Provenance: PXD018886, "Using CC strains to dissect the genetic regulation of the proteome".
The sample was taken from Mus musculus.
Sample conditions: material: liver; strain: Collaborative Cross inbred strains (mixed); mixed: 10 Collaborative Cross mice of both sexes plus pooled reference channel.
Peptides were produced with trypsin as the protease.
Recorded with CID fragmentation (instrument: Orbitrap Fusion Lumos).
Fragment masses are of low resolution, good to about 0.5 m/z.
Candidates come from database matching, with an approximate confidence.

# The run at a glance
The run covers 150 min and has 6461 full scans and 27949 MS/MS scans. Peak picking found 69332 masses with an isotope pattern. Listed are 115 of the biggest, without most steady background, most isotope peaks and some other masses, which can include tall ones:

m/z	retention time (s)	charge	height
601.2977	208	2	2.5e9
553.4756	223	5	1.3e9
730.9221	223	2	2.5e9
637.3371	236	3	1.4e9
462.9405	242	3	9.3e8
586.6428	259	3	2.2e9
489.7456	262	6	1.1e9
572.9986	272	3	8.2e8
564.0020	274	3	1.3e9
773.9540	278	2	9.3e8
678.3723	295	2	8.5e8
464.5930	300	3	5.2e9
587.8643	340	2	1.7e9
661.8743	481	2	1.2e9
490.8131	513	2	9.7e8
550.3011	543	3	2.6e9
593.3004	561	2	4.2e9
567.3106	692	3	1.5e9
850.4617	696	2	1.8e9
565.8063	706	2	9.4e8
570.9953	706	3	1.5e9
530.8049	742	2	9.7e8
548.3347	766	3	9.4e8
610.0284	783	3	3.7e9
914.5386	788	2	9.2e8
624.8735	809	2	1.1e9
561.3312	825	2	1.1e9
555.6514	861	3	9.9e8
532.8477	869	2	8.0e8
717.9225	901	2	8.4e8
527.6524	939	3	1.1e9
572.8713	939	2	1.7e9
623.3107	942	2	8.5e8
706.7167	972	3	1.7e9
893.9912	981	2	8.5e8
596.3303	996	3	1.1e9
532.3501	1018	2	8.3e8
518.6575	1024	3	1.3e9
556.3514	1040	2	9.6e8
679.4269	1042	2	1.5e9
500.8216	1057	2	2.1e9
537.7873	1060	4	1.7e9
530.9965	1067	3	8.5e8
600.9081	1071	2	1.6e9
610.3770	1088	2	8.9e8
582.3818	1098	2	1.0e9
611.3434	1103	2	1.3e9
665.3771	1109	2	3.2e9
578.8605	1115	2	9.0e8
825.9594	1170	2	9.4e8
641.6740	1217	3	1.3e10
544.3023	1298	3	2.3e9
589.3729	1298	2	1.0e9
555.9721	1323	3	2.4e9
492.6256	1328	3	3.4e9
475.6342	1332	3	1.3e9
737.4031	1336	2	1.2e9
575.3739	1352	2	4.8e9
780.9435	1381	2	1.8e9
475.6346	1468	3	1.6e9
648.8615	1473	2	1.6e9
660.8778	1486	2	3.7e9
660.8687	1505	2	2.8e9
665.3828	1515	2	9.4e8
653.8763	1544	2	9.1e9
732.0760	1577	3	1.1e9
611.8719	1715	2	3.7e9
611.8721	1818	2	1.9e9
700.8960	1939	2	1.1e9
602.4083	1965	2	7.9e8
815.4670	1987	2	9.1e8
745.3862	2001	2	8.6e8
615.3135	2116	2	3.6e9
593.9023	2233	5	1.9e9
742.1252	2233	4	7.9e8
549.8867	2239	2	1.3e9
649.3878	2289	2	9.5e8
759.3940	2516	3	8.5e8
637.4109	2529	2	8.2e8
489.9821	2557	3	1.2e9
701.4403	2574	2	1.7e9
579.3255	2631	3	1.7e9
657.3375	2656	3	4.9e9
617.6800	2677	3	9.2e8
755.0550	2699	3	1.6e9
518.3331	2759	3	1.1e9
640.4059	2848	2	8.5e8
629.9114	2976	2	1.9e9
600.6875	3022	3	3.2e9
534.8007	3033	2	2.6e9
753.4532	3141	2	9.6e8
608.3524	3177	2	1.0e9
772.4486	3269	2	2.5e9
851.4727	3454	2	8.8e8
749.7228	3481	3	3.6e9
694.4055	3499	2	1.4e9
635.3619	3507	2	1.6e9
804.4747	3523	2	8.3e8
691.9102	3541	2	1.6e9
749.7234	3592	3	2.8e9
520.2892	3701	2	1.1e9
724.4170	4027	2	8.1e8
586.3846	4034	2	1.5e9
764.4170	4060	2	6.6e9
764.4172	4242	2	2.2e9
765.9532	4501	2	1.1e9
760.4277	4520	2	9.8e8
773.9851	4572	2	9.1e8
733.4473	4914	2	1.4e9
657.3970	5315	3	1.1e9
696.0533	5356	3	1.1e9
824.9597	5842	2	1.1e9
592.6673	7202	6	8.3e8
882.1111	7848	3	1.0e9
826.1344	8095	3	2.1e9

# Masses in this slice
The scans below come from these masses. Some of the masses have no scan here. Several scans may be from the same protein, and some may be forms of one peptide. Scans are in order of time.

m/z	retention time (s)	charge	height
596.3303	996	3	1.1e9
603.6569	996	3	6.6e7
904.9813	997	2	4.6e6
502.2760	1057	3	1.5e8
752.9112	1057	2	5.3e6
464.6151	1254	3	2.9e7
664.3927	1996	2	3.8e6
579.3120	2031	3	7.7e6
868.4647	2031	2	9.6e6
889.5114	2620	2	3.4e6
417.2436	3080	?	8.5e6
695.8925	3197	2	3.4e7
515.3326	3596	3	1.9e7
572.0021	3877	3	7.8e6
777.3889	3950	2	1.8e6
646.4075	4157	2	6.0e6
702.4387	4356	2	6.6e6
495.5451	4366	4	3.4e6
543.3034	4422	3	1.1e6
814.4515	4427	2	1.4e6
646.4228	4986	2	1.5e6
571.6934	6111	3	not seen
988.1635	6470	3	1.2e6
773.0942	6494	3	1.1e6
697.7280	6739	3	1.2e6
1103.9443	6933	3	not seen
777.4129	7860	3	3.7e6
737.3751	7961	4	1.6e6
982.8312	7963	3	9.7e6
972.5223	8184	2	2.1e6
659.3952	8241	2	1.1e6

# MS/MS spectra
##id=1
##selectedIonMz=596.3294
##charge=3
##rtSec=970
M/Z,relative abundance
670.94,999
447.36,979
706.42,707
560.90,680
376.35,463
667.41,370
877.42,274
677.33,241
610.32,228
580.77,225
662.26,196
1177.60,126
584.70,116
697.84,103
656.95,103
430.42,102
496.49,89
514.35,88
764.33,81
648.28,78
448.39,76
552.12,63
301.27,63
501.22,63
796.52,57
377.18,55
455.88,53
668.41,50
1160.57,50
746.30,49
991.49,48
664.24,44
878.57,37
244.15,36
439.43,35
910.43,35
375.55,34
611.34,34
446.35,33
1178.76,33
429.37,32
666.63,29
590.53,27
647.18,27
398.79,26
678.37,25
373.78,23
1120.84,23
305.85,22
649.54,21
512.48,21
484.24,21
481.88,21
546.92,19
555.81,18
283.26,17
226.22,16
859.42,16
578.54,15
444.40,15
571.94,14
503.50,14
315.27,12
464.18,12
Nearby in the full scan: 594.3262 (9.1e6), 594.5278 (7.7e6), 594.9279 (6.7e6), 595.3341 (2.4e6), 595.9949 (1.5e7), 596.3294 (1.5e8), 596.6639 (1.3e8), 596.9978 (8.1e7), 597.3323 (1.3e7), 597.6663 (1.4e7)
Explained peaks:
- y1 +K[+229.1629], 376.35
- y2 +A, 447.36
- y3 +Y, 610.32
- y3^2, 305.85
- y4 +G, 667.41
- y5 +E, 796.52
- y5^2, 398.79
- y6 +N, 910.43
- y6^2, 455.88
- y7^2 +L, 512.48
- b3 +[+229.1629]-GNI, 514.35
- b4 +Y, 677.33
- b5 +S, 764.33
- b6 +L, 877.42
- b6^2, 439.43
- b7 +N, 991.49
- b7^2, 496.49
- b8^2 +E, 560.90
- b9 +G, 1177.60
- b10^2 +Y, 670.94
- b11^2 +A, 706.42
- y2-H2O, 429.37
- b9-NH3, 1160.57
- b6-H2O^2 or y2-NH3, 430.42
- b9-H2O^2 or b9-NH3^2, 580.77
- b10-H2O^2 or b10-NH3^2, 662.26
- b11-H2O^2 or b11-NH3^2, 697.84
- prec-H2O^3, 590.53
- y1+i, 377.18
- y2+i, 448.39
- y3+i, 611.34
- y4+i, 668.41
- b4+i, 678.37
- b6+i, 878.57
- b9+i, 1178.76
Candidate: [+229.1629]-GNIYSLNEGYAK[+229.1629]
Match confidence: 0.99
Protein: Fructose-1,6-bisphosphatase 1 (Fbp1, Q9QXD6)

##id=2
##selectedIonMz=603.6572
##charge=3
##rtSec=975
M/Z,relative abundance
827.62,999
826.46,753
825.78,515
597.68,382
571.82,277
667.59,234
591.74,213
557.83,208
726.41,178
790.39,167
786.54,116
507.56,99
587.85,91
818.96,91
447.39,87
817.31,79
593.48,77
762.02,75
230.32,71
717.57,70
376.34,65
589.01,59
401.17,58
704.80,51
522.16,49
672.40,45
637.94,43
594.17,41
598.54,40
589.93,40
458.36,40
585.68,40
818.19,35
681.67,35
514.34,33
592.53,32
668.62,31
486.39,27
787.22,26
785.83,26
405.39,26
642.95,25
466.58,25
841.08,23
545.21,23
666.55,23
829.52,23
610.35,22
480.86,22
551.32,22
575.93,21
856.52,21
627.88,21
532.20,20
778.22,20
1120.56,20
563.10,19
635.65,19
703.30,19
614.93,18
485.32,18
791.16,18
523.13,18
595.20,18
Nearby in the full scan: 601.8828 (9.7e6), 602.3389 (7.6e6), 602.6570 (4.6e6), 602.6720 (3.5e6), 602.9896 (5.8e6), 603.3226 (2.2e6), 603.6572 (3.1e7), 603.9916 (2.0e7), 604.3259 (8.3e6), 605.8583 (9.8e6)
Against scan 1, this peptide measures about 21.98 Da heavier. Recurring here: that scan's b3, y1, y2, y3 and y4. Shifted by that mass, divided by the ion's charge: that scan's b8^2 to 571.82, b11^2 to 717.57.
Explained peaks:
- y1 +K[+229.1629], 376.34
- y2 +A, 447.39
- y3 +Y, 610.35
- y4 +G, 667.59
- y11^2, 762.02
- b2 +[+229.1629]-GN, 401.17
- b3 +I, 514.34
- b8^2, 571.82
- b11^2 +GYA, 717.57
- y3-NH3, 593.48
- y8-H2O^2, 557.83
- a3, 486.39
- prec-H2O^3, 597.68
- y4+i, 668.62
Candidate: [+229.1629]-GNIYSLNEGYAK[+229.1629] with a sodium ion in place of a proton (+21.982 Da) (unlocalised)
Match confidence: 0.90
Protein: Fructose-1,6-bisphosphatase 1 (Fbp1, Q9QXD6)

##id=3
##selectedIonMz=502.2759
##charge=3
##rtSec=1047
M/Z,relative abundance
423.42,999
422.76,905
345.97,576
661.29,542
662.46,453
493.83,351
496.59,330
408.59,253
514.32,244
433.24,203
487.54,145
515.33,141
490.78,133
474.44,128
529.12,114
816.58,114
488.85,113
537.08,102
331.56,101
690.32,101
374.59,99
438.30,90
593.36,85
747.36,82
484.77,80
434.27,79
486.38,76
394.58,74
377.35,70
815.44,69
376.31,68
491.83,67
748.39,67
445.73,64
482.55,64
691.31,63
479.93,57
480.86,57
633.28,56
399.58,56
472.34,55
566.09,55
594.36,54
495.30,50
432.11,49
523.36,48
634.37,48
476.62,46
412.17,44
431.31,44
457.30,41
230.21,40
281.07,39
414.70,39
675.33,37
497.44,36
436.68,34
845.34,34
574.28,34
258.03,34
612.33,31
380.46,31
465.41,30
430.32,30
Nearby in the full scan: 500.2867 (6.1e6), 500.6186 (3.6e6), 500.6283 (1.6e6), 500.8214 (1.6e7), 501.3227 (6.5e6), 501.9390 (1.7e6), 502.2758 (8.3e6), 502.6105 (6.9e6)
Explained peaks:
- y1 +K[+229.1629], 376.31
- y2 +G, 433.24
- y3 +C[+57.0215], 593.36
- y4 +P, 690.32
- y4^2, 345.97
- y5 +G, 747.36
- y5^2, 374.59
- y6^2 +P, 422.76
- b2 +[+229.1629]-FH, 514.32
- b3 +F, 661.29
- b5 +PG, 815.44
- b5^2, 408.59
- b7^2 +PC[+57.0215], 537.08
- a3, 633.28
- y2+i, 434.27
Candidate: [+229.1629]-FHFPGPC[+57.0215]GK[+229.1629]
Match confidence: 0.99
Protein: NAD-dependent protein deacylase sirtuin-5, mitochondrial (Sirt5, Q8K2C6)

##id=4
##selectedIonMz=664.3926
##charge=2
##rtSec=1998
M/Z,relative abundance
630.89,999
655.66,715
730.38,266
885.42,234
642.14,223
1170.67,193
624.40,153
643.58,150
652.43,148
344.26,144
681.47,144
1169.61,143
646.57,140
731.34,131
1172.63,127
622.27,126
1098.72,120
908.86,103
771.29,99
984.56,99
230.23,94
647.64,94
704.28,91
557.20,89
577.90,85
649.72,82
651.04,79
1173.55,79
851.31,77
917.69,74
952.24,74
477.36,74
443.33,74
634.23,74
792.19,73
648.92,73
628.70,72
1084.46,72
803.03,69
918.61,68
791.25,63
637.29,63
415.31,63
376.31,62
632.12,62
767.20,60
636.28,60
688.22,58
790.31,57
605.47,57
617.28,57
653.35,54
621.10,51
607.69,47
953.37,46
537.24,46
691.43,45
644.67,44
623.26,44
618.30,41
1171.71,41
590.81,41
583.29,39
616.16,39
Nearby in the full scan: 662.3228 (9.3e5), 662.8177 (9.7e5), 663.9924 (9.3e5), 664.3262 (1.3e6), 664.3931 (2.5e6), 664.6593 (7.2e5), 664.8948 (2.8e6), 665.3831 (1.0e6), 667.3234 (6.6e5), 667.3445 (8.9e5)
Explained peaks:
- y1 +K[+229.1629], 376.31
- y2 +T, 477.36
- y3 +F, 624.40
- y4 +F, 771.29
- y5 +N, 885.42
- y6 +V, 984.56
- b1 +[+229.1629]-N, 344.26
- b3 +VN, 557.20
- b4 +F, 704.28
- b5 +F, 851.31
- b6 +T, 952.24
- a2, 415.31
- prec-H2O^2, 655.66
- b6+i, 953.37
Candidate: [+229.1629]-NVNFFTK[+229.1629]
Match confidence: 0.99
Protein: Signal transducer and activator of transcription 3 (Stat3, P42227)

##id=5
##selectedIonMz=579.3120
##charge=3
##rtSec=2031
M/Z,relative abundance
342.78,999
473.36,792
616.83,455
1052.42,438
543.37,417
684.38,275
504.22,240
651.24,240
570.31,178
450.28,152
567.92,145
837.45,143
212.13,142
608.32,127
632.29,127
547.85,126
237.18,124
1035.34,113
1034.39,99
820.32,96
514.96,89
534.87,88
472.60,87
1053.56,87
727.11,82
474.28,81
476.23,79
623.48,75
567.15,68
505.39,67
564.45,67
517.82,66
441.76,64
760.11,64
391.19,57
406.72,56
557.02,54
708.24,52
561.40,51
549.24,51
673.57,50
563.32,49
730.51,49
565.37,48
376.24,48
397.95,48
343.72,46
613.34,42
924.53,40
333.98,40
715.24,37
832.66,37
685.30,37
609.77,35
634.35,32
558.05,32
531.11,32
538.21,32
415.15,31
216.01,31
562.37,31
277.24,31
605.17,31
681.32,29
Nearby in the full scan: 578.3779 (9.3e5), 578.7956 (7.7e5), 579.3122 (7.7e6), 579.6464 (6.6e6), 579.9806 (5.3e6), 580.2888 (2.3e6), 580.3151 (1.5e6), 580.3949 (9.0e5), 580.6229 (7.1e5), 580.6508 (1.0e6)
Explained peaks:
- y1 +K[+229.1629], 376.24
- y2 +P, 473.36
- y2^2, 237.18
- y4 +PN, 684.38
- y4^2, 342.78
- y5^2 +Q, 406.72
- y6^2 +S, 450.28
- y7^2 +E, 514.96
- y8^2 +G, 543.37
- y9^2 +F, 616.83
- y10^2 +I, 673.57
- y11^2 +N, 730.51
- b2 +YL, 277.24
- b3 +N, 391.19
- b4 +I, 504.22
- b5 +F, 651.24
- b6 +G, 708.24
- b7 +E, 837.45
- b8 +S, 924.53
- b9 +Q, 1052.42
- b11^2 +PN, 632.29
- y3-NH3, 570.31
- b5-NH3, 634.35
- b7-NH3, 820.32
- b9-H2O, 1034.39
- a4, 476.23
- y9-NH3^2 or y9-H2O^2, 608.32
- y2+i, 474.28
- b4+i, 505.39
- y4+i, 685.30
- b9+i, 1053.56
Candidate: YLNIFGESQPNPK[+229.1629]
Match confidence: 0.99
Protein: Electrogenic aspartate/glutamate antiporter SLC25A13, mitochondrial (Slc25a13, Q9QXX4)

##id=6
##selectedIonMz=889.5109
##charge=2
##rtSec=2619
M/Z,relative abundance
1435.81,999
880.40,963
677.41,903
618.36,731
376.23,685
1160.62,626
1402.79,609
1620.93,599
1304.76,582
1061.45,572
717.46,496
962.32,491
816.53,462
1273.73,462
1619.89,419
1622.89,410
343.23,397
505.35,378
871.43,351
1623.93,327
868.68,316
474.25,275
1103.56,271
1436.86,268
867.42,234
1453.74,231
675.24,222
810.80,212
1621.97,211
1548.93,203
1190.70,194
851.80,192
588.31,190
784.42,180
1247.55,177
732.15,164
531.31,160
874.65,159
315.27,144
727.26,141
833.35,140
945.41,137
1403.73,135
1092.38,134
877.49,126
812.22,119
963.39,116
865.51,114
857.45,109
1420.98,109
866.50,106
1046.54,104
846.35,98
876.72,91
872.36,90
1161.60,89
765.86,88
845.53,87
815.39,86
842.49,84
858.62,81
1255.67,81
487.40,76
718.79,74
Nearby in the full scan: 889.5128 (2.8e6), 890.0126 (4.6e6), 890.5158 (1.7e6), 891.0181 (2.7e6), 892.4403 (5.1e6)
Explained peaks:
- y1 +K[+229.1629], 376.23
- y2 +E, 505.35
- y3 +L, 618.36
- y4 +V, 717.46
- y5 +V, 816.53
- y7 +TE, 1046.54
- y8 +G, 1103.56
- y9 +S, 1190.70
- y10 +G, 1247.55
- y11 +G, 1304.76
- y12 +M, 1435.81
- y12^2, 718.79
- b1 +[+229.1629]-I, 343.23
- b2 +M, 474.25
- b3 +G, 531.31
- b4 +G, 588.31
- b5 +S, 675.24
- b7 +GT, 833.35
- b9 +EV, 1061.45
- b10 +V, 1160.62
- b11 +L, 1273.73
- b12 +E, 1402.79
- y2-H2O, 487.40
- b7-H2O, 815.39
- b11-H2O, 1255.67
- a1, 315.27
- prec-H2O^2, 880.40
- b10+i, 1161.60
- b12+i, 1403.73
- y12+i, 1436.86
Candidate: [+229.1629]-IMGGSGTEVVLEK[+229.1629]
Match confidence: 0.99
Protein: Leucine zipper protein 1 (Luzp1, Q8R4U7)

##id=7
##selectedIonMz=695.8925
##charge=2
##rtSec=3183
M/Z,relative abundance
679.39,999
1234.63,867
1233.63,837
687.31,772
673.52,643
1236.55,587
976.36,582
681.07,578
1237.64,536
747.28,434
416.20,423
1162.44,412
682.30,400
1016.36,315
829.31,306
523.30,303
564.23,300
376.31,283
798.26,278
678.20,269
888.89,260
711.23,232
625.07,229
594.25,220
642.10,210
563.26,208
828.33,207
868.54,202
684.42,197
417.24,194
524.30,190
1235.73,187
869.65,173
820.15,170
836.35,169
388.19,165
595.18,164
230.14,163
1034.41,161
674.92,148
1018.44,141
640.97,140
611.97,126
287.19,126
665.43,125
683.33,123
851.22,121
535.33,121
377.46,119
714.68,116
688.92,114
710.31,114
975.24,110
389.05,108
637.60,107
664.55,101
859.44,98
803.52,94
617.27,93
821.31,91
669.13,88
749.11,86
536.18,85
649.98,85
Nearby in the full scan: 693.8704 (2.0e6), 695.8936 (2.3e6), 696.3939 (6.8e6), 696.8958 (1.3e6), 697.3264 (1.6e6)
Explained peaks:
- y1 +K[+229.1629], 376.31
- y2 +F, 523.30
- y3 +A, 594.25
- y4 +S, 681.07
- y5 +F, 828.33
- b1 +[+229.1629]-G, 287.19
- b2 +E, 416.20
- b3 +F, 563.26
- b4 +F, 710.31
- b6 +SA, 868.54
- a2, 388.19
- a3, 535.33
- prec-H2O^2, 687.31
Candidate: [+229.1629]-GEFFSAFK[+229.1629]
Match confidence: 0.99
Protein: Xanthine dehydrogenase/oxidase (Xdh, Q00519)

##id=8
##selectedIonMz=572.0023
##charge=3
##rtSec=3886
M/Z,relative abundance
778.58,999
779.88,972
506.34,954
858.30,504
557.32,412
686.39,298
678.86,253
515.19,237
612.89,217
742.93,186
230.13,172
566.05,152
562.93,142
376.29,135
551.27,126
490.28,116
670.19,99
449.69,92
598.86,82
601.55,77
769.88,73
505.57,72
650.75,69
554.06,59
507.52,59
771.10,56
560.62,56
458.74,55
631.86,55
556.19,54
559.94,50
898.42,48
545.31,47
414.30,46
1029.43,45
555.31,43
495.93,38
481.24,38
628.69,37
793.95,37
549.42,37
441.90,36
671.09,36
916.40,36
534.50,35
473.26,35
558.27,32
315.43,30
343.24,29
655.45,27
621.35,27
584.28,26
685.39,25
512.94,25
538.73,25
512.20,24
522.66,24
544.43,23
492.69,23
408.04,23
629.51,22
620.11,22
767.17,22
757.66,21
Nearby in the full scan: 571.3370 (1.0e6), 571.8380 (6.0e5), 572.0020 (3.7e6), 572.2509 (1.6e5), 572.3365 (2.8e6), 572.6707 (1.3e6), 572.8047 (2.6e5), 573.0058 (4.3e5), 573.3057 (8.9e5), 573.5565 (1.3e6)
Explained peaks:
- y1 +K[+229.1629], 376.29
- y2 +N, 490.28
- y6^2, 441.90
- y7 +F, 1029.43
- y7^2, 515.19
- y9^2 +AT, 601.55
- y11^2 +AV, 686.39
- b1 +[+229.1629]-L, 343.24
- b2 +A, 414.30
- b4 +VA, 584.28
- b5 +T, 685.39
- b10^2, 612.89
- b11^2 +N, 670.19
- y7-H2O^2, 506.34
Candidate: [+229.1629]-LAVATFAGIENK[+229.1629], carrying a sodium ion in place of a proton (+21.982 Da) at an undetermined site
Match confidence: 0.90
Protein: Electrogenic aspartate/glutamate antiporter SLC25A13, mitochondrial (Slc25a13, Q9QXX4)

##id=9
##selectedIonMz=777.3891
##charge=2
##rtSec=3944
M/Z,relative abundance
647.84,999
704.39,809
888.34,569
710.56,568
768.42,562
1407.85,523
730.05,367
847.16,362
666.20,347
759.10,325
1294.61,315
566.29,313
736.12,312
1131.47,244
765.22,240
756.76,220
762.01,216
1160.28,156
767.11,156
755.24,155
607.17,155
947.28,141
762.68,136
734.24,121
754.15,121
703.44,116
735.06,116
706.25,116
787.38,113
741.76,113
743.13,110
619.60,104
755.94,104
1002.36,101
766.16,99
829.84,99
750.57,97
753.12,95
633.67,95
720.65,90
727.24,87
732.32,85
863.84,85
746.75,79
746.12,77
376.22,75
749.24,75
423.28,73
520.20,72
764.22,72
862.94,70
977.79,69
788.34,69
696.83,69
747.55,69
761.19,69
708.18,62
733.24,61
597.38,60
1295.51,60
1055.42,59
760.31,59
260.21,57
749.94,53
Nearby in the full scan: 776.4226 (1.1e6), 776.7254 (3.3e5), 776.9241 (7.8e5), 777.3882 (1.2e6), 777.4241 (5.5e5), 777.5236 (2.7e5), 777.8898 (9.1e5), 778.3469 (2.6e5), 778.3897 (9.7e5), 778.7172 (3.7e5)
Explained peaks:
- y2 +LQ, 260.21
- y3 +Y, 423.28
- y5 +NE, 666.20
- y8 +PAI, 947.28
- b3 +[+229.1629]-DFD, 607.17
- b4 +P, 704.39
- b6 +AI, 888.34
- b7 +N, 1002.36
- b8 +E, 1131.47
- b9 +Y, 1294.61
- b10 +L, 1407.85
- y6-H2O, 761.19
- prec-H2O^2, 768.42
- b9+i, 1295.51
Candidate: [+229.1629]-DFDPAINEYLQ
Match confidence: 0.99
Protein: Fructose-1,6-bisphosphatase 1 (Fbp1, Q9QXD6)

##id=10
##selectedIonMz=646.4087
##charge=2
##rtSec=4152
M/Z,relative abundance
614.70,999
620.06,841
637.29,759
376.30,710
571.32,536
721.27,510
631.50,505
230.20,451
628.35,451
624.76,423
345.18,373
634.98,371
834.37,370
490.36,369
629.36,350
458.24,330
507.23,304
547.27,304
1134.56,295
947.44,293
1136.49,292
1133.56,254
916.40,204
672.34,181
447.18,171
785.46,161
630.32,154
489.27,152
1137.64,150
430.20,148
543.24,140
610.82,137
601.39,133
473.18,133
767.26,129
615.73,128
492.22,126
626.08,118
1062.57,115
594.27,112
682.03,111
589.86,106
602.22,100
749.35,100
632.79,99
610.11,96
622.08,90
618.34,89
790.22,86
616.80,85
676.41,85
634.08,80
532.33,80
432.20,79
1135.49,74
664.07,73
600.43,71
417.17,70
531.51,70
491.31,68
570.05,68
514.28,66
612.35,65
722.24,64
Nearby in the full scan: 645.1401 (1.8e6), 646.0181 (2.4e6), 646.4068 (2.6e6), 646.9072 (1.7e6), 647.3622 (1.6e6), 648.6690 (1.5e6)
Explained peaks:
- y1 +K[+229.1629], 376.30
- y2 +M, 507.23
- y3 +L, 620.06
- y4 +T, 721.27
- y5 +L, 834.37
- y6 +L, 947.44
- b1 +[+229.1629]-D, 345.18
- b2 +L, 458.24
- b3 +L, 571.32
- b4 +T, 672.34
- b5 +L, 785.46
- b6 +M, 916.40
- y2-H2O, 489.27
- a2, 430.20
- a3, 543.24
- prec-H2O^2, 637.29
- y4+i, 722.24
Candidate: [+229.1629]-DLLTLMK[+229.1629]
Match confidence: 0.99
Protein: Patatin-like phospholipase domain-containing protein 7 (Pnpla7, A2AJ88)

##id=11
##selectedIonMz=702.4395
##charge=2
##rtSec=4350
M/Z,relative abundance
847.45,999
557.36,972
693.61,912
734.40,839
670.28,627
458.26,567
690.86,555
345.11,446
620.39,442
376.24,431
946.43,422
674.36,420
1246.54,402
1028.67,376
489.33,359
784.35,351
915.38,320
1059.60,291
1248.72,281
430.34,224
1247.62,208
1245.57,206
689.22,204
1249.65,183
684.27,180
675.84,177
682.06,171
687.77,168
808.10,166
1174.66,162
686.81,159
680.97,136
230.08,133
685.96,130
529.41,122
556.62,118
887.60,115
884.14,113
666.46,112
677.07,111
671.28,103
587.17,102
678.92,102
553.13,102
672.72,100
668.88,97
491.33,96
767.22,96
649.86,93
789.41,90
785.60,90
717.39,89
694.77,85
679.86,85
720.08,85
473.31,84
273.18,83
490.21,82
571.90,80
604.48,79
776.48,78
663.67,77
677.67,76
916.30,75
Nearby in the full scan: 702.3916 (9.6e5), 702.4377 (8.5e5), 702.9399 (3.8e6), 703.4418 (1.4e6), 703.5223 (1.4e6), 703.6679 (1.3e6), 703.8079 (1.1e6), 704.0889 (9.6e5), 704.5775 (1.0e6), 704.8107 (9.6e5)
Explained peaks:
- y1 +K[+229.1629], 376.24
- y2 +L, 489.33
- y3 +M, 620.39
- y4 +N, 734.40
- y5 +I, 847.45
- y6 +V, 946.43
- y7 +L, 1059.60
- b1 +[+229.1629]-D, 345.11
- b2 +L, 458.26
- b3 +V, 557.36
- b4 +I, 670.28
- b5 +N, 784.35
- b6 +M, 915.38
- b7 +L, 1028.67
- y4-NH3, 717.39
- a2, 430.34
- a3, 529.41
- prec-H2O^2, 693.61
- y2+i, 490.21
- b4+i, 671.28
- b6+i, 916.30
Candidate: [+229.1629]-DLVINMLK[+229.1629]
Match confidence: 0.99
Protein: Fructose-1,6-bisphosphatase 1 (Fbp1, Q9QXD6)

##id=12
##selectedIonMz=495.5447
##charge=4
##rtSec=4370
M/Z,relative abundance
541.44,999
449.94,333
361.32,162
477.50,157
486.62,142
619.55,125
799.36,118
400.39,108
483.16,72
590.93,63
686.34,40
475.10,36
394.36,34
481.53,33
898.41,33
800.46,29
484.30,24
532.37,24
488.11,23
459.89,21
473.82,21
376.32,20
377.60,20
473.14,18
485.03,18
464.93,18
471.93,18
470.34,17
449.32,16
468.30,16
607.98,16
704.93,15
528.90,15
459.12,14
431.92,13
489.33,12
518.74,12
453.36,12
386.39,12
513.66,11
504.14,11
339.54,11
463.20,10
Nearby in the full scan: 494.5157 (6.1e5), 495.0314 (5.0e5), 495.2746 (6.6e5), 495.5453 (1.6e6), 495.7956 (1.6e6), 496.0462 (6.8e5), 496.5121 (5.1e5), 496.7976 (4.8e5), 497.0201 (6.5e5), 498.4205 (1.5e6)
Explained peaks:
- y7^2, 541.44
- y7^3, 361.32
- y8^2 +V, 590.93
- y8^3, 394.36
- b4, 686.34
- b5 +I, 799.36
- b5^2, 400.39
- b6 +V, 898.41
- b6^2, 449.94
- y7-H2O^2, 532.37
- b5+i, 800.46
Candidate: [+229.1629]-DILDIVPTEIHQK[+229.1629]
Match confidence: 0.99
Protein: Fructose-1,6-bisphosphatase 1 (Fbp1, Q9QXD6)

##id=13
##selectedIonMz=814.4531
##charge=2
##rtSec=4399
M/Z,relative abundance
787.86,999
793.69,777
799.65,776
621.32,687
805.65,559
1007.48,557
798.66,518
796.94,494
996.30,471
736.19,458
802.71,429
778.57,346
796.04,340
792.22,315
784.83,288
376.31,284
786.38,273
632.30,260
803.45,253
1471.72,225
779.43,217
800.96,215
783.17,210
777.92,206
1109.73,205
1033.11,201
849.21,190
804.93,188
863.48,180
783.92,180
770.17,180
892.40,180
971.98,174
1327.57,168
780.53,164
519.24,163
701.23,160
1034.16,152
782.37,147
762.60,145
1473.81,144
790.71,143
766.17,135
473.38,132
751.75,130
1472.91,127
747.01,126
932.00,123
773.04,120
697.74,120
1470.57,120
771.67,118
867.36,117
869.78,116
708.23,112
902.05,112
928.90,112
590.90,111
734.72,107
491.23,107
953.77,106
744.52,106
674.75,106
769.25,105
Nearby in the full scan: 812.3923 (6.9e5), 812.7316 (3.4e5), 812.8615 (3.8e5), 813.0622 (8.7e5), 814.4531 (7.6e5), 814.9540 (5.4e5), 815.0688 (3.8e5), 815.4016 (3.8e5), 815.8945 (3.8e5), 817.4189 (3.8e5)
Explained peaks:
- y1 +K[+229.1629], 376.31
- y3 +NM, 621.32
- y4 +D, 736.19
- y5 +L, 849.21
- y6 +F, 996.30
- y7 +L, 1109.73
- y9 +SM, 1327.57
- b3 +[+229.1629]-ASM, 519.24
- b4 +L, 632.30
- b6 +FL, 892.40
- b7 +D, 1007.48
- a3, 491.23
- prec-H2O^2, 805.65
Candidate: [+229.1629]-ASMLFLDNMK[+229.1629]
Match confidence: 0.99
Protein: Protein FAM151B (Fam151b, D3YUE4)

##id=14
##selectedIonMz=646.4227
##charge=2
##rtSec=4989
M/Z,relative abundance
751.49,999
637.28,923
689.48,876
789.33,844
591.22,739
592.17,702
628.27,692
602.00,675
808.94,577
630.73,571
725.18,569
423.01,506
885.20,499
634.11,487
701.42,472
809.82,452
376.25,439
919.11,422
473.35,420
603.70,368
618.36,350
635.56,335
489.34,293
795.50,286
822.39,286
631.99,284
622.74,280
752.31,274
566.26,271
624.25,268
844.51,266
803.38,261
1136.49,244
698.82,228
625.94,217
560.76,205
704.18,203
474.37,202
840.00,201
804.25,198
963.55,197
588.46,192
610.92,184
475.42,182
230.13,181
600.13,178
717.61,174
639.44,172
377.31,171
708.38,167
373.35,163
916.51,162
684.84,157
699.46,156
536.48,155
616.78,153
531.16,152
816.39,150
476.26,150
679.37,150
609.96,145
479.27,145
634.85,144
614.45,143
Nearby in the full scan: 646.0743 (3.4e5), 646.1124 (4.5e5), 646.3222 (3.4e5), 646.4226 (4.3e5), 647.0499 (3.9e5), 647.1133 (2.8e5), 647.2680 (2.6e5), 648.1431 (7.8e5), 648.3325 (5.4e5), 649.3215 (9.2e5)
Explained peaks:
- y1 +K[+229.1629], 376.25
- y2 +L, 489.34
- y3 +V, 588.46
- y4 +I, 701.42
- y5 +D, 816.39
- y6 +F, 963.55
- b3 +[+229.1629]-VFD, 591.22
- b4 +I, 704.18
- b5 +V, 803.38
- b6 +L, 916.51
- prec-H2O^2, 637.28
Candidate: [+229.1629]-VFDIVLK[+229.1629]
Match confidence: 0.99
Protein: Pyrin and HIN domain-containing protein 1-like (Ifi214, Q504N7) (or a close relative)

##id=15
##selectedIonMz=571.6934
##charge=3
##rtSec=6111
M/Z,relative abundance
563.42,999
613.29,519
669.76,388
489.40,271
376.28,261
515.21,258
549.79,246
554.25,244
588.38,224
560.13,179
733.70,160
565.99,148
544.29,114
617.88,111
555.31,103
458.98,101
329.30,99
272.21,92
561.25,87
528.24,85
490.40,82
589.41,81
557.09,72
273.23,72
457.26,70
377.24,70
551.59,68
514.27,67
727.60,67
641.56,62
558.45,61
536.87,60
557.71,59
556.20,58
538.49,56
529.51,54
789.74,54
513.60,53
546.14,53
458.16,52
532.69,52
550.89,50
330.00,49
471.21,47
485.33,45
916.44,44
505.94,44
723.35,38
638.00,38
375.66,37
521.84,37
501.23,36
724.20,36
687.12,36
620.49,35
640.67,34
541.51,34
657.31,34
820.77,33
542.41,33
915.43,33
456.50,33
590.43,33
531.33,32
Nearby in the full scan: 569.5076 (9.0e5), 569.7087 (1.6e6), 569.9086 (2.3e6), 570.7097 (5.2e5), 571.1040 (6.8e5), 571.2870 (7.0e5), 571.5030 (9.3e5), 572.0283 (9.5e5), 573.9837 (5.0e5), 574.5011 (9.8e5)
Explained peaks:
- y1 +K[+229.1629], 376.28
- y2 +L, 489.40
- y3 +V, 588.38
- y8^2, 549.79
- b3 +[+229.1629]-DVG, 501.23
- b9^2, 563.42
- b10^2 +V, 613.29
- b11^2 +L, 669.76
- b9-H2O^2, 554.25
- prec-H2O^3, 565.99
- y1+i, 377.24
- y2+i, 490.40
- y3+i, 589.41
Candidate: [+229.1629]-DVGNALLNVVLK[+229.1629]
Match confidence: 0.99
Protein: Mediator of RNA polymerase II transcription subunit 23 (Med23, Q80YQ2)

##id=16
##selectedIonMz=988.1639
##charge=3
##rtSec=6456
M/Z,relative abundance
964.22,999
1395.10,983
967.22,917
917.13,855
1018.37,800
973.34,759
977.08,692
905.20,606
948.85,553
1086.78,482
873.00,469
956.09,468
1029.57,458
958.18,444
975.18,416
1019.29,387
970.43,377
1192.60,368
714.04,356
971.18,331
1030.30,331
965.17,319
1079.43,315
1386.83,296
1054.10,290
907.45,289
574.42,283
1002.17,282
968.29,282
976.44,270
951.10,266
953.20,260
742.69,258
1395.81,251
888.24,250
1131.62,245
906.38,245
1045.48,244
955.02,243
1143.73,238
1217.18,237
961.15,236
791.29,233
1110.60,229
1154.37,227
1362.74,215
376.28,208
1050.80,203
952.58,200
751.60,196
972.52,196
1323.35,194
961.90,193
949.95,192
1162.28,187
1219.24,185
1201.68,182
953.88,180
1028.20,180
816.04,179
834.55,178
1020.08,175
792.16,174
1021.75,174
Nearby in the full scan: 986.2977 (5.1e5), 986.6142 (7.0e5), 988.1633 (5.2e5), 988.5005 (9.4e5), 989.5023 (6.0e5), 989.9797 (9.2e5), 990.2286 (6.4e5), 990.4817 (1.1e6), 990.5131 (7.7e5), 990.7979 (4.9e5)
Explained peaks:
- y6, 791.29
- y7 +N, 905.20
- y8 +L, 1018.37
- y9 +L, 1131.62
- b10^2, 714.04
- b11^2 +G, 742.69
- b12^2 +F, 816.04
- b13^2 +N, 873.00
- b15^2 +SL, 973.34
- b16^2 +L, 1029.57
- b17^2 +N, 1086.78
- b18^2 +N, 1143.73
- b19^2 +M[+15.9949], 1217.18
- b22^2 +ELI, 1395.10
- y10-NH3, 1201.68
- b14-H2O^2, 907.45
- b15-H2O^2, 964.22
- y7+i, 906.38
- y8+i, 1019.29
Candidate: [+229.1629]-SHQVSFSYFNGFNSLLNNM[+15.9949]ELIR
Match confidence: 0.99
Protein: Electrogenic aspartate/glutamate antiporter SLC25A13, mitochondrial (Slc25a13, Q9QXX4)

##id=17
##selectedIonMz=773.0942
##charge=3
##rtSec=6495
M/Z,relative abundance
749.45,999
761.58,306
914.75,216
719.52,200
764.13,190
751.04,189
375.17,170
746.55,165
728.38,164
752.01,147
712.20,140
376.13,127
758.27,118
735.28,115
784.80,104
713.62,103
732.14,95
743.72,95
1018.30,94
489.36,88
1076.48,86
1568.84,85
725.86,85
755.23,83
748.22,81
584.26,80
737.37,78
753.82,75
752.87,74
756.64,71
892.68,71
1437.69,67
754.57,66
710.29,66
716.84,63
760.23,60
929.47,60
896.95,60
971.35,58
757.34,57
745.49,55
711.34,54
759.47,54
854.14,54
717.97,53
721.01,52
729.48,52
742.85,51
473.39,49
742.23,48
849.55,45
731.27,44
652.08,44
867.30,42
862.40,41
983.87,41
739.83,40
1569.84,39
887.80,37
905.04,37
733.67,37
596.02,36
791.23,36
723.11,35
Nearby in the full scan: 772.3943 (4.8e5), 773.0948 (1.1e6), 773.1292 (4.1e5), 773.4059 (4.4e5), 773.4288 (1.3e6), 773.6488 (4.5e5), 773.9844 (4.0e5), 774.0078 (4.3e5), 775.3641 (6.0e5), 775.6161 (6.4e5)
Explained peaks:
- y2 +IK[+229.1629], 489.36
- y4 +PY, 749.45
- y4^2, 375.17
- y5 +I, 862.40
- y12^2, 867.30
- b4, 584.26
- b5 +Q, 712.20
- b7 +GC[+57.0215], 929.47
- b8 +F, 1076.48
- b11^2 +DYT, 728.38
- b12 +I, 1568.84
- b12^2, 784.80
- b14^2 +PY, 914.75
- b15^2 +I, 971.35
- b11-H2O, 1437.69
- b11-H2O^2, 719.52
- b12+i, 1569.84
Candidate: [+229.1629]-LGLAQGC[+57.0215]FDYTIPYIK[+229.1629]
Match confidence: 0.99
Protein: Short/branched chain specific acyl-CoA dehydrogenase, mitochondrial (Acadsb, Q9DBL1)

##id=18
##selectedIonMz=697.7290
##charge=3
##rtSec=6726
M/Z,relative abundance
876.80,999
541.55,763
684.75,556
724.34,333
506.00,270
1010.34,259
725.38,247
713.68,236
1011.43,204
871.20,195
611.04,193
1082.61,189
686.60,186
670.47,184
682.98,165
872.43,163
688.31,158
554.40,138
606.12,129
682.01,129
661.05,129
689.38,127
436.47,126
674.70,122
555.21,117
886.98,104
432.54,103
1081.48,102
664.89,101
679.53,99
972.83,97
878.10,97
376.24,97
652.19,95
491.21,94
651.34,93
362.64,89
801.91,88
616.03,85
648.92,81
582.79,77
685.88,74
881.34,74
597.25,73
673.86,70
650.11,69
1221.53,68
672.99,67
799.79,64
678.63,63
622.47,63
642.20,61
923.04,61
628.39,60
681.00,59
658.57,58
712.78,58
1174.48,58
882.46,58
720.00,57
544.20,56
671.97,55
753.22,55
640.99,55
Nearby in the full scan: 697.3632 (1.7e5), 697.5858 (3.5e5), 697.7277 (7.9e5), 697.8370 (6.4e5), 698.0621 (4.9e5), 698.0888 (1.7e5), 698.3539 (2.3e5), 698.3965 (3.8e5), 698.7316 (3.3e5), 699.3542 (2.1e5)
Explained peaks:
- y6, 724.34
- y6^2, 362.64
- y7 +F, 871.20
- y9 +PI, 1081.48
- y9^2, 541.55
- y10^2 +E, 606.12
- b4, 652.19
- b5 +T, 753.22
- b6 +Q, 881.34
- b7 +E, 1010.34
- b8^2 +P, 554.40
- b9^2 +I, 611.04
- b10^2 +F, 684.75
- b7+i, 1011.43
Candidate: [+229.1629]-PLDPTQEPIFPPELLR
Match confidence: 0.60
Other contenders: anything else, 0.40
Protein: Xanthine dehydrogenase/oxidase (Xdh, Q00519), if the peptide is right

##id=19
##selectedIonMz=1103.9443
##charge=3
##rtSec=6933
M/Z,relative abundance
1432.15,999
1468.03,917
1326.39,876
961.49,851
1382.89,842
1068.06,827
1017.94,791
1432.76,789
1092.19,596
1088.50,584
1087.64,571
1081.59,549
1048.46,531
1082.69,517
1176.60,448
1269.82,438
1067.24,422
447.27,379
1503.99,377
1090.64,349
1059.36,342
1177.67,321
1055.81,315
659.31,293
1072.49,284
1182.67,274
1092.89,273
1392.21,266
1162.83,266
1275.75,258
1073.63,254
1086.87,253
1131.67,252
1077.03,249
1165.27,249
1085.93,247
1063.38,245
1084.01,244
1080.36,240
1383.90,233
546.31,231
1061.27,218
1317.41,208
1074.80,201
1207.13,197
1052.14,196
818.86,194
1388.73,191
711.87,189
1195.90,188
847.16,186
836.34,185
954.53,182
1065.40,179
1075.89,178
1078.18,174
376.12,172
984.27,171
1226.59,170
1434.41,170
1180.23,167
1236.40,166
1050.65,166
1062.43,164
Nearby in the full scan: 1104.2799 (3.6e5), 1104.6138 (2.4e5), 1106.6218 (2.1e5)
Explained peaks:
- y1 +K[+229.1629], 376.12
- y2 +A, 447.27
- y3 +V, 546.31
- y4 +L, 659.31
- y7 +EM[+15.9949]I, 1048.46
- y8 +Q, 1176.60
- y9 +V, 1275.75
- y10 +L, 1388.73
- y11 +D, 1503.99
- b5, 836.34
- b10^2, 711.87
- b12^2 +IT, 818.86
- b15^2 +GLD, 961.49
- b16^2 +L, 1017.94
- b17^2 +V, 1068.06
- b18^2 +Q, 1131.67
- b19^2 +E, 1195.90
- b20^2 +M[+15.9949], 1269.82
- b21^2 +I, 1326.39
- b22^2 +L, 1382.89
- b23^2 +V, 1432.15
- b24^2 +A, 1468.03
- y19-H2O^2, 1180.23
- y8+i, 1177.67
Candidate: [+229.1629]-LQVEHPVTEC[+57.0215]ITGLDLVQEM[+15.9949]ILVAK[+229.1629]
Match confidence: 0.99
Protein: Propionyl-CoA carboxylase alpha chain, mitochondrial (Pcca, Q91ZA3)

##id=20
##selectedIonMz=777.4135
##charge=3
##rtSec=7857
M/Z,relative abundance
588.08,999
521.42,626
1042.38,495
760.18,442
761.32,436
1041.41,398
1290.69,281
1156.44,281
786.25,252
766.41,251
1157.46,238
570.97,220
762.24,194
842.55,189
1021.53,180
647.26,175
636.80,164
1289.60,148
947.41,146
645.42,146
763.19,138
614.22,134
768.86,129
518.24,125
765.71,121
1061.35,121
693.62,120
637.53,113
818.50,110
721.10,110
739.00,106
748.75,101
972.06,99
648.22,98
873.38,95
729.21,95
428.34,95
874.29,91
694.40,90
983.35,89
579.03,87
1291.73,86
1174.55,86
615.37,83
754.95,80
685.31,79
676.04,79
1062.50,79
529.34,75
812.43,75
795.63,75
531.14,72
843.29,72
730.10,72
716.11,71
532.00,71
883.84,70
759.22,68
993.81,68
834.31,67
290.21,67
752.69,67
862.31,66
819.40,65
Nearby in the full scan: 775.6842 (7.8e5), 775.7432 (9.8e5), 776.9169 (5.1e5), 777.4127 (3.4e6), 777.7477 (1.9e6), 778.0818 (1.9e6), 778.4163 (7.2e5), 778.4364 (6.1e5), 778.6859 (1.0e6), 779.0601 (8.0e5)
Explained peaks:
- y2 +DR, 290.21
- y4 +EV, 518.24
- y5 +E, 647.26
- y6 +L, 760.18
- y7 +I, 873.38
- y9 +PA, 1041.41
- y9^2, 521.42
- y10 +D, 1156.44
- b3 +[+229.1629]-VVW, 614.22
- b5 +FG, 818.50
- b6 +E, 947.41
- b7 +N, 1061.35
- b7^2, 531.14
- b8 +L, 1174.55
- b9 +D, 1289.60
- b9^2, 645.42
- b10^2 +P, 693.62
- b11^2 +A, 729.21
- b13^2 +IL, 842.55
- y5+i, 648.22
- b5+i, 819.40
- b7+i, 1062.50
Candidate: [+229.1629]-VVWFGENLDPAILEEVDR
Match confidence: 0.99
Protein: NAD-dependent protein deacylase sirtuin-5, mitochondrial (Sirt5, Q8K2C6)

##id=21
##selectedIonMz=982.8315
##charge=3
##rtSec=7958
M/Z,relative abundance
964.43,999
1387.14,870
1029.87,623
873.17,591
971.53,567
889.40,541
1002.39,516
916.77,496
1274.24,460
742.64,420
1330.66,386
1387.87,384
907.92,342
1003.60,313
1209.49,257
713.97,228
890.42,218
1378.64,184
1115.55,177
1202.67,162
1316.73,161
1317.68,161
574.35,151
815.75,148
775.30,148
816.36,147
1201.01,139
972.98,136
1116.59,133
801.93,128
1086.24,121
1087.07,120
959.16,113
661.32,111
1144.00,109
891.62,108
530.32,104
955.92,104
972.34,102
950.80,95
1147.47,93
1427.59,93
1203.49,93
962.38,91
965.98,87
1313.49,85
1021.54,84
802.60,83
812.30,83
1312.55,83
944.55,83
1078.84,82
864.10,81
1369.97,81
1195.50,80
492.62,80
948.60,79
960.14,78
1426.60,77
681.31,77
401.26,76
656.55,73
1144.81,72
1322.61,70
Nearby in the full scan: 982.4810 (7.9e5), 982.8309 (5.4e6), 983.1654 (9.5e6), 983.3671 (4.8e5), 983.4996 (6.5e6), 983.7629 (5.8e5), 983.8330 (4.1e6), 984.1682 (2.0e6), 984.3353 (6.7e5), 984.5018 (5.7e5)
Relative to scan 16, this peptide measures about 16.00 Da lighter. Shared peaks include that scan's b10^2, b11^2, b12^2, b13^2, b16^2 and b18^2. Shifted by that mass, divided by the ion's charge: that scan's b19^2 to 1209.49, b22^2 to 1387.14, y6 to 775.30, y7 to 889.40, y9 to 1115.55.
Explained peaks:
- y3 +LIR, 401.26
- y4 +E, 530.32
- y5 +M, 661.32
- y6 +N, 775.30
- y7 +N, 889.40
- y9 +LL, 1115.55
- y10 +S, 1202.67
- y11 +N, 1316.73
- b4, 681.31
- b9, 1312.55
- b10 +N, 1426.60
- b10^2, 713.97
- b11^2 +G, 742.64
- b12^2 +F, 815.75
- b13^2 +N, 873.17
- b14^2 +S, 916.77
- b16^2 +LL, 1029.87
- b18^2 +NN, 1144.00
- b19^2 +M, 1209.49
- b22^2 +ELI, 1387.14
- b8-H2O, 1147.47
- b13-H2O^2, 864.10
- y16^2 or b15^2, 972.98
- y8 or b7, 1002.39
- y7+i, 890.42
- y9+i, 1116.59
- y10+i, 1203.49
- b9+i, 1313.49
- y11+i, 1317.68
Candidate: [+229.1629]-SHQVSFSYFNGFNSLLNNMELIR
Match confidence: 0.99
Protein: Electrogenic aspartate/glutamate antiporter SLC25A13, mitochondrial (Slc25a13, Q9QXX4)

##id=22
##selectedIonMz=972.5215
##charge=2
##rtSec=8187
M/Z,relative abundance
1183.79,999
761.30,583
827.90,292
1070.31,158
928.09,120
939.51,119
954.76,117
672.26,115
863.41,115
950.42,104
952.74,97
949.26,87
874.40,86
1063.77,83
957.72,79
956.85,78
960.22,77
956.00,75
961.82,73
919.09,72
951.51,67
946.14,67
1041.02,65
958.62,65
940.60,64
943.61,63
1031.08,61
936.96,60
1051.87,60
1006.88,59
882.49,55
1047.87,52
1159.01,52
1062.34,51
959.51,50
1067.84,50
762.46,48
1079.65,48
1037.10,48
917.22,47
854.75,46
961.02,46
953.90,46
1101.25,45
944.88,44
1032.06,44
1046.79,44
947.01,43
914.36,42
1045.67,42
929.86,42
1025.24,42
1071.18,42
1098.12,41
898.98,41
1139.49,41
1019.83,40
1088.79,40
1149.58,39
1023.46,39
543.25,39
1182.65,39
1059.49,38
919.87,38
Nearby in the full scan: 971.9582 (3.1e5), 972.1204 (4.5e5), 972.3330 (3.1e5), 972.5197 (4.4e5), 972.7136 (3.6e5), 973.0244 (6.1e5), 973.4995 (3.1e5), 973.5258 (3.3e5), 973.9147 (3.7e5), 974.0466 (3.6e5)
Explained peaks:
- y7, 761.30
- y8 +L, 874.40
- b6, 882.49
- b7 +G, 939.51
- b9 +ML, 1183.79
- y7+i, 762.46
- b7+i, 940.60
Candidate: [+229.1629]-IAPLEEGMLPFNLAEA
Match confidence: 0.75
Other contenders: anything else, 0.25
Protein: Electrogenic aspartate/glutamate antiporter SLC25A13, mitochondrial (Slc25a13, Q9QXX4), if the peptide is right

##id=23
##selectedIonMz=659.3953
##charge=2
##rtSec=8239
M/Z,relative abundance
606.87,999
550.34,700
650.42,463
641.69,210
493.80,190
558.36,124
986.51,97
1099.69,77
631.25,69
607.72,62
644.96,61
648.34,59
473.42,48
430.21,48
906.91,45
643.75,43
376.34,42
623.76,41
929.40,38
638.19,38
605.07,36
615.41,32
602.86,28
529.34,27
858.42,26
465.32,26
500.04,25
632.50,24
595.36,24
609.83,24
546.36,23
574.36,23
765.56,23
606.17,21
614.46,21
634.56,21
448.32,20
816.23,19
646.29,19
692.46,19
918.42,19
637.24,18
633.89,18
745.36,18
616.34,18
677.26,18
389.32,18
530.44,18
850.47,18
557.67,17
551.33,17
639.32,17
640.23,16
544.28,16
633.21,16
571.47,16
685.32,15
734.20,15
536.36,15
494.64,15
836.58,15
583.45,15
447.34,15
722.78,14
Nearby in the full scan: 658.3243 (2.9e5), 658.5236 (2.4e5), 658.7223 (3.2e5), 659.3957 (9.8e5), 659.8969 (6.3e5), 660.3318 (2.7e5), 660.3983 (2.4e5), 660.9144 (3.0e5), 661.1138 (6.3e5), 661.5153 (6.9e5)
Explained peaks:
- b2 +[+229.1629]-SI, 430.21
- b3 +V, 529.34
- b6 +SEL, 858.42
- b7 +A, 929.40
- b8 +G, 986.51
- b9 +L, 1099.69
- prec-H2O^2, 650.42
Candidate: [+229.1629]-SIVSELAGLLS
Match confidence: 0.90
Protein: Signal transducer and activator of transcription 3 (Stat3, P42227)

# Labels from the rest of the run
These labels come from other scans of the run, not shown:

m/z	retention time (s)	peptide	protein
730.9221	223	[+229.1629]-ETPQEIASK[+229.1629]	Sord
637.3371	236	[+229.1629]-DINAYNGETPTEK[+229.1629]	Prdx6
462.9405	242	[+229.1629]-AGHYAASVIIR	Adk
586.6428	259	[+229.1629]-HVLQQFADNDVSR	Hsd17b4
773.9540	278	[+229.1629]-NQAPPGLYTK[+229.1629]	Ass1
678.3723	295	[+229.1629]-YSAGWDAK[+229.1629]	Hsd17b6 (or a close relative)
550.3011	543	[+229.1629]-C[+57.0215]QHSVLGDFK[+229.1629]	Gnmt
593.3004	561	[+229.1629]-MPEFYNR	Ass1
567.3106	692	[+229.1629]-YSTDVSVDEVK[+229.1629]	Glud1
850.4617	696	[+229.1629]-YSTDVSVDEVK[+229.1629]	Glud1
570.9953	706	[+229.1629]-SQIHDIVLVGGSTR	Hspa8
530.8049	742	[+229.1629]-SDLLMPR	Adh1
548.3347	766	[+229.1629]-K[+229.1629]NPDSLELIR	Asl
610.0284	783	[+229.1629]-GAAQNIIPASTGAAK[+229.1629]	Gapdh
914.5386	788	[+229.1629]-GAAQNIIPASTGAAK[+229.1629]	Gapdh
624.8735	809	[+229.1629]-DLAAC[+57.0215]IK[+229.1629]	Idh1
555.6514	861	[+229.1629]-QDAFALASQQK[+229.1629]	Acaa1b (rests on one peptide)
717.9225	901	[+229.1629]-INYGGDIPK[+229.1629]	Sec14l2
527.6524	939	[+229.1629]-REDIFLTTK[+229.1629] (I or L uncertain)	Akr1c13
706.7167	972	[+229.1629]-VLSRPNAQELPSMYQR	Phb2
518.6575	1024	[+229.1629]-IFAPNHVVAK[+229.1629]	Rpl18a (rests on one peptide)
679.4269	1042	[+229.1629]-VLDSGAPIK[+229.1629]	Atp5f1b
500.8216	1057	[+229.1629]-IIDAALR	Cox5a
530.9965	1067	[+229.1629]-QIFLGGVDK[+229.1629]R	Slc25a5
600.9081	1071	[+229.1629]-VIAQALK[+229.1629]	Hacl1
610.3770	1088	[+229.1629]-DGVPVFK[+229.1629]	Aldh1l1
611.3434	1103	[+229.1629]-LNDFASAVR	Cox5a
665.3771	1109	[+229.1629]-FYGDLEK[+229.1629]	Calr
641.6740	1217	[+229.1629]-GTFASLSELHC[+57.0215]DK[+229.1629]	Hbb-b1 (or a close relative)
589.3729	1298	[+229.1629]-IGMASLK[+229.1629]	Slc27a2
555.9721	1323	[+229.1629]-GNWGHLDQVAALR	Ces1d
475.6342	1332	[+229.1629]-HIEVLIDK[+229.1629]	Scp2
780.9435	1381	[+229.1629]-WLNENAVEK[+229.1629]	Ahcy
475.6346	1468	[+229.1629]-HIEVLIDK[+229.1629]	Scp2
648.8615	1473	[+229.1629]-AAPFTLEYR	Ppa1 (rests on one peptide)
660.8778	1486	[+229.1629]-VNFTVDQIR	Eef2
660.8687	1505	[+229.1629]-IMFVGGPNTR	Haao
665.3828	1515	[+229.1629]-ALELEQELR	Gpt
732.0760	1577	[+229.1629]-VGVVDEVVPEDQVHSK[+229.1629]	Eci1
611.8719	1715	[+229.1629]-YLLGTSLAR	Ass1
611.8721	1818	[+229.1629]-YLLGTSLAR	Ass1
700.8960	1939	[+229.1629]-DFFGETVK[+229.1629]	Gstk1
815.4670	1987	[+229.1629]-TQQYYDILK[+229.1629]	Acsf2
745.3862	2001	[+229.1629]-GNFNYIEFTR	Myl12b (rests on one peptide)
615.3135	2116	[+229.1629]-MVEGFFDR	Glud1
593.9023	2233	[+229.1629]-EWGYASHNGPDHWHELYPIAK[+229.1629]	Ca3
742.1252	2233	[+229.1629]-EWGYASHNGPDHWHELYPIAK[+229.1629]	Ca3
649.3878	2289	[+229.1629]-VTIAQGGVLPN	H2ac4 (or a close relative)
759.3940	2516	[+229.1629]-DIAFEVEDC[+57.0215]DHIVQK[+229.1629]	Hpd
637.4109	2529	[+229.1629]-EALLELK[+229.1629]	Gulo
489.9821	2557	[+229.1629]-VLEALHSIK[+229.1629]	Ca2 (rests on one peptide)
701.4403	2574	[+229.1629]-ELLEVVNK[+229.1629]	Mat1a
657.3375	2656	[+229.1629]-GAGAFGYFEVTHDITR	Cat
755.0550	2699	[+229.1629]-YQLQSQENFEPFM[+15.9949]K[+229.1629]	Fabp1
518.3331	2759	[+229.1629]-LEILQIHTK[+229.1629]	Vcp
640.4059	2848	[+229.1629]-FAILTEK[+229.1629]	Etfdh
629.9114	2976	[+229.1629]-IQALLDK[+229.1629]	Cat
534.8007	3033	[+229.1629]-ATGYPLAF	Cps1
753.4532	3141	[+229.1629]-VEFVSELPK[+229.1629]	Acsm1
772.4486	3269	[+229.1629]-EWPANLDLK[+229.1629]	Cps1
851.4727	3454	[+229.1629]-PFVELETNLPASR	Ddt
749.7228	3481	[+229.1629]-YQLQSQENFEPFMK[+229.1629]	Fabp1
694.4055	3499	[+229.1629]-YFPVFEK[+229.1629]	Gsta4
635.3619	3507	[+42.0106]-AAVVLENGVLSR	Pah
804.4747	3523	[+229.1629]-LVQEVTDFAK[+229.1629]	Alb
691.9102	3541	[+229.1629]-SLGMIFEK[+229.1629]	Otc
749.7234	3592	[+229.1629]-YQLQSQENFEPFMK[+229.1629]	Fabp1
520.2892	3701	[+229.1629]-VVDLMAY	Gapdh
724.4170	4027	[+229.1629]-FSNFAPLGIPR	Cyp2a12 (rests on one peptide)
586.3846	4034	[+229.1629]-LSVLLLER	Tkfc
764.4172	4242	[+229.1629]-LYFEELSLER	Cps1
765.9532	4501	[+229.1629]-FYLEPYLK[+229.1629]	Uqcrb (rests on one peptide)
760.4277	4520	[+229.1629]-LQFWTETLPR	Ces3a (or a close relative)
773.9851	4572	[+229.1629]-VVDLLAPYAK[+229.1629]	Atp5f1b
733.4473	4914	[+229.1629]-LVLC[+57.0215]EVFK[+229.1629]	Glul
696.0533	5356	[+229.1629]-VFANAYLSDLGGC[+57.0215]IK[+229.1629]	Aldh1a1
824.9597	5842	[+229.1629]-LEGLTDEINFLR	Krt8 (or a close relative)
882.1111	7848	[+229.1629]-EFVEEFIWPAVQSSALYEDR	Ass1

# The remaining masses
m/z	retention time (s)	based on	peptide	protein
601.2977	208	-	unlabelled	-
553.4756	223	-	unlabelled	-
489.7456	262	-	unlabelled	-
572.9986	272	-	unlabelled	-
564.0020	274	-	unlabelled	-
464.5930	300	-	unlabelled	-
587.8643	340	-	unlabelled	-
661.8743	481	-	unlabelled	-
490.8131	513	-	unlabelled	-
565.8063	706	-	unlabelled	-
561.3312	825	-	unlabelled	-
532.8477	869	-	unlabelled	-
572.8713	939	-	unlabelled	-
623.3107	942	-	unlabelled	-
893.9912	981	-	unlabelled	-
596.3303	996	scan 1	[+229.1629]-GNIYSLNEGYAK[+229.1629]	Fbp1
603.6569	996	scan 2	[+229.1629]-GNIYSLNEGYAK[+229.1629] plus a sodium ion in place of a proton (+21.982 Da), site not determined	Fbp1
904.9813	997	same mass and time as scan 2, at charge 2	[+229.1629]-GNIYSLNEGYAK[+229.1629] and a sodium ion in place of a proton (+21.982 Da), position not fixed by the fragments	Fbp1
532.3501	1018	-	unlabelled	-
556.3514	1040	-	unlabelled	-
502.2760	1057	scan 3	[+229.1629]-FHFPGPC[+57.0215]GK[+229.1629]	Sirt5
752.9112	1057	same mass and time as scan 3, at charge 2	[+229.1629]-FHFPGPC[+57.0215]GK[+229.1629]	Sirt5
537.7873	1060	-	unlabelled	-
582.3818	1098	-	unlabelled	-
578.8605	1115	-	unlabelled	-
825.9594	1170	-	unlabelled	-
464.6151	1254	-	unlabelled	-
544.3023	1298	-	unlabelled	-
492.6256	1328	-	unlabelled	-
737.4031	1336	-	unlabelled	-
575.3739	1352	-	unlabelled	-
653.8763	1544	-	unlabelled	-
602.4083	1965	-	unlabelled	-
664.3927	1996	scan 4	[+229.1629]-NVNFFTK[+229.1629]	Stat3
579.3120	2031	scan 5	YLNIFGESQPNPK[+229.1629]	Slc25a13
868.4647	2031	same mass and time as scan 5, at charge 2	YLNIFGESQPNPK[+229.1629]	Slc25a13
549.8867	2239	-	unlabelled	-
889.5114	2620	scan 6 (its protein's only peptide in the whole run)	[+229.1629]-IMGGSGTEVVLEK[+229.1629]	Luzp1 (rests on one peptide)
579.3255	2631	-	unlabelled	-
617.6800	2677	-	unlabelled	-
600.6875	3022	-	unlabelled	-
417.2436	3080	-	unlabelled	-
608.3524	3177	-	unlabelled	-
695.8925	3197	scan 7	[+229.1629]-GEFFSAFK[+229.1629]	Xdh
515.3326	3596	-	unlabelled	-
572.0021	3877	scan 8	[+229.1629]-LAVATFAGIENK[+229.1629] with a sodium ion in place of a proton (+21.982 Da) (unlocalised)	Slc25a13
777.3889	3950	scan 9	[+229.1629]-DFDPAINEYLQ	Fbp1
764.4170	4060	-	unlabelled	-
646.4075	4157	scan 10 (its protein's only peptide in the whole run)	[+229.1629]-DLLTLMK[+229.1629]	Pnpla7 (rests on one peptide)
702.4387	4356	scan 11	[+229.1629]-DLVINMLK[+229.1629]	Fbp1
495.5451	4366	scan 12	[+229.1629]-DILDIVPTEIHQK[+229.1629]	Fbp1
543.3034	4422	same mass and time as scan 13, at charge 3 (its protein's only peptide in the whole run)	[+229.1629]-ASMLFLDNMK[+229.1629]	Fam151b (rests on one peptide)
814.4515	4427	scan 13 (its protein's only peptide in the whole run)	[+229.1629]-ASMLFLDNMK[+229.1629]	Fam151b (rests on one peptide)
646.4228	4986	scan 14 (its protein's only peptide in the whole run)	[+229.1629]-VFDIVLK[+229.1629]	Ifi214 (or a close relative) (rests on one peptide)
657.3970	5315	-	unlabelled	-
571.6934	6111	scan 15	[+229.1629]-DVGNALLNVVLK[+229.1629]	Med23
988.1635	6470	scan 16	[+229.1629]-SHQVSFSYFNGFNSLLNNM[+15.9949]ELIR	Slc25a13
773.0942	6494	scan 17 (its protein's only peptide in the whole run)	[+229.1629]-LGLAQGC[+57.0215]FDYTIPYIK[+229.1629]	Acadsb (rests on one peptide)
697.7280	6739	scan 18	[+229.1629]-PLDPTQEPIFPPELLR (uncertain)	Xdh, if the peptide is right
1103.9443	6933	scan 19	[+229.1629]-LQVEHPVTEC[+57.0215]ITGLDLVQEM[+15.9949]ILVAK[+229.1629]	Pcca
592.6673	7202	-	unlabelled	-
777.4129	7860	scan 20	[+229.1629]-VVWFGENLDPAILEEVDR	Sirt5
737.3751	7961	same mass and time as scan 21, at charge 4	[+229.1629]-SHQVSFSYFNGFNSLLNNMELIR	Slc25a13
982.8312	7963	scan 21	[+229.1629]-SHQVSFSYFNGFNSLLNNMELIR	Slc25a13
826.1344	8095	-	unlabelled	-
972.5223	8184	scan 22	[+229.1629]-IAPLEEGMLPFNLAEA (uncertain)	Slc25a13, if the peptide is right
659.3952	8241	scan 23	[+229.1629]-SIVSELAGLLS	Stat3

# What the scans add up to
- Scans 1, 2, 9, 11 and 12: 4 peptides of Fructose-1,6-bisphosphatase 1 (Fbp1, Q9QXD6). These scans cover residues 80-87, 207-229 and 302-314 of its 338 residues.
- Scans 3 and 20: 2 peptides of NAD-dependent protein deacylase sirtuin-5, mitochondrial (Sirt5, Q8K2C6). These scans cover residues 220-237 and 287-295 of its 310 residues.
- Scans 4 and 23: 2 peptides of Signal transducer and activator of transcription 3 (Stat3, P42227). These scans cover residues 216-226 and 489-495 of its 770 residues.
- Scans 5, 8, 16 and 21: 3 peptides of Electrogenic aspartate/glutamate antiporter SLC25A13, mitochondrial (Slc25a13, Q9QXX4). These scans cover residues 44-56, 212-234 and 643-654 of its 676 residues. Scan 22 may belong here too.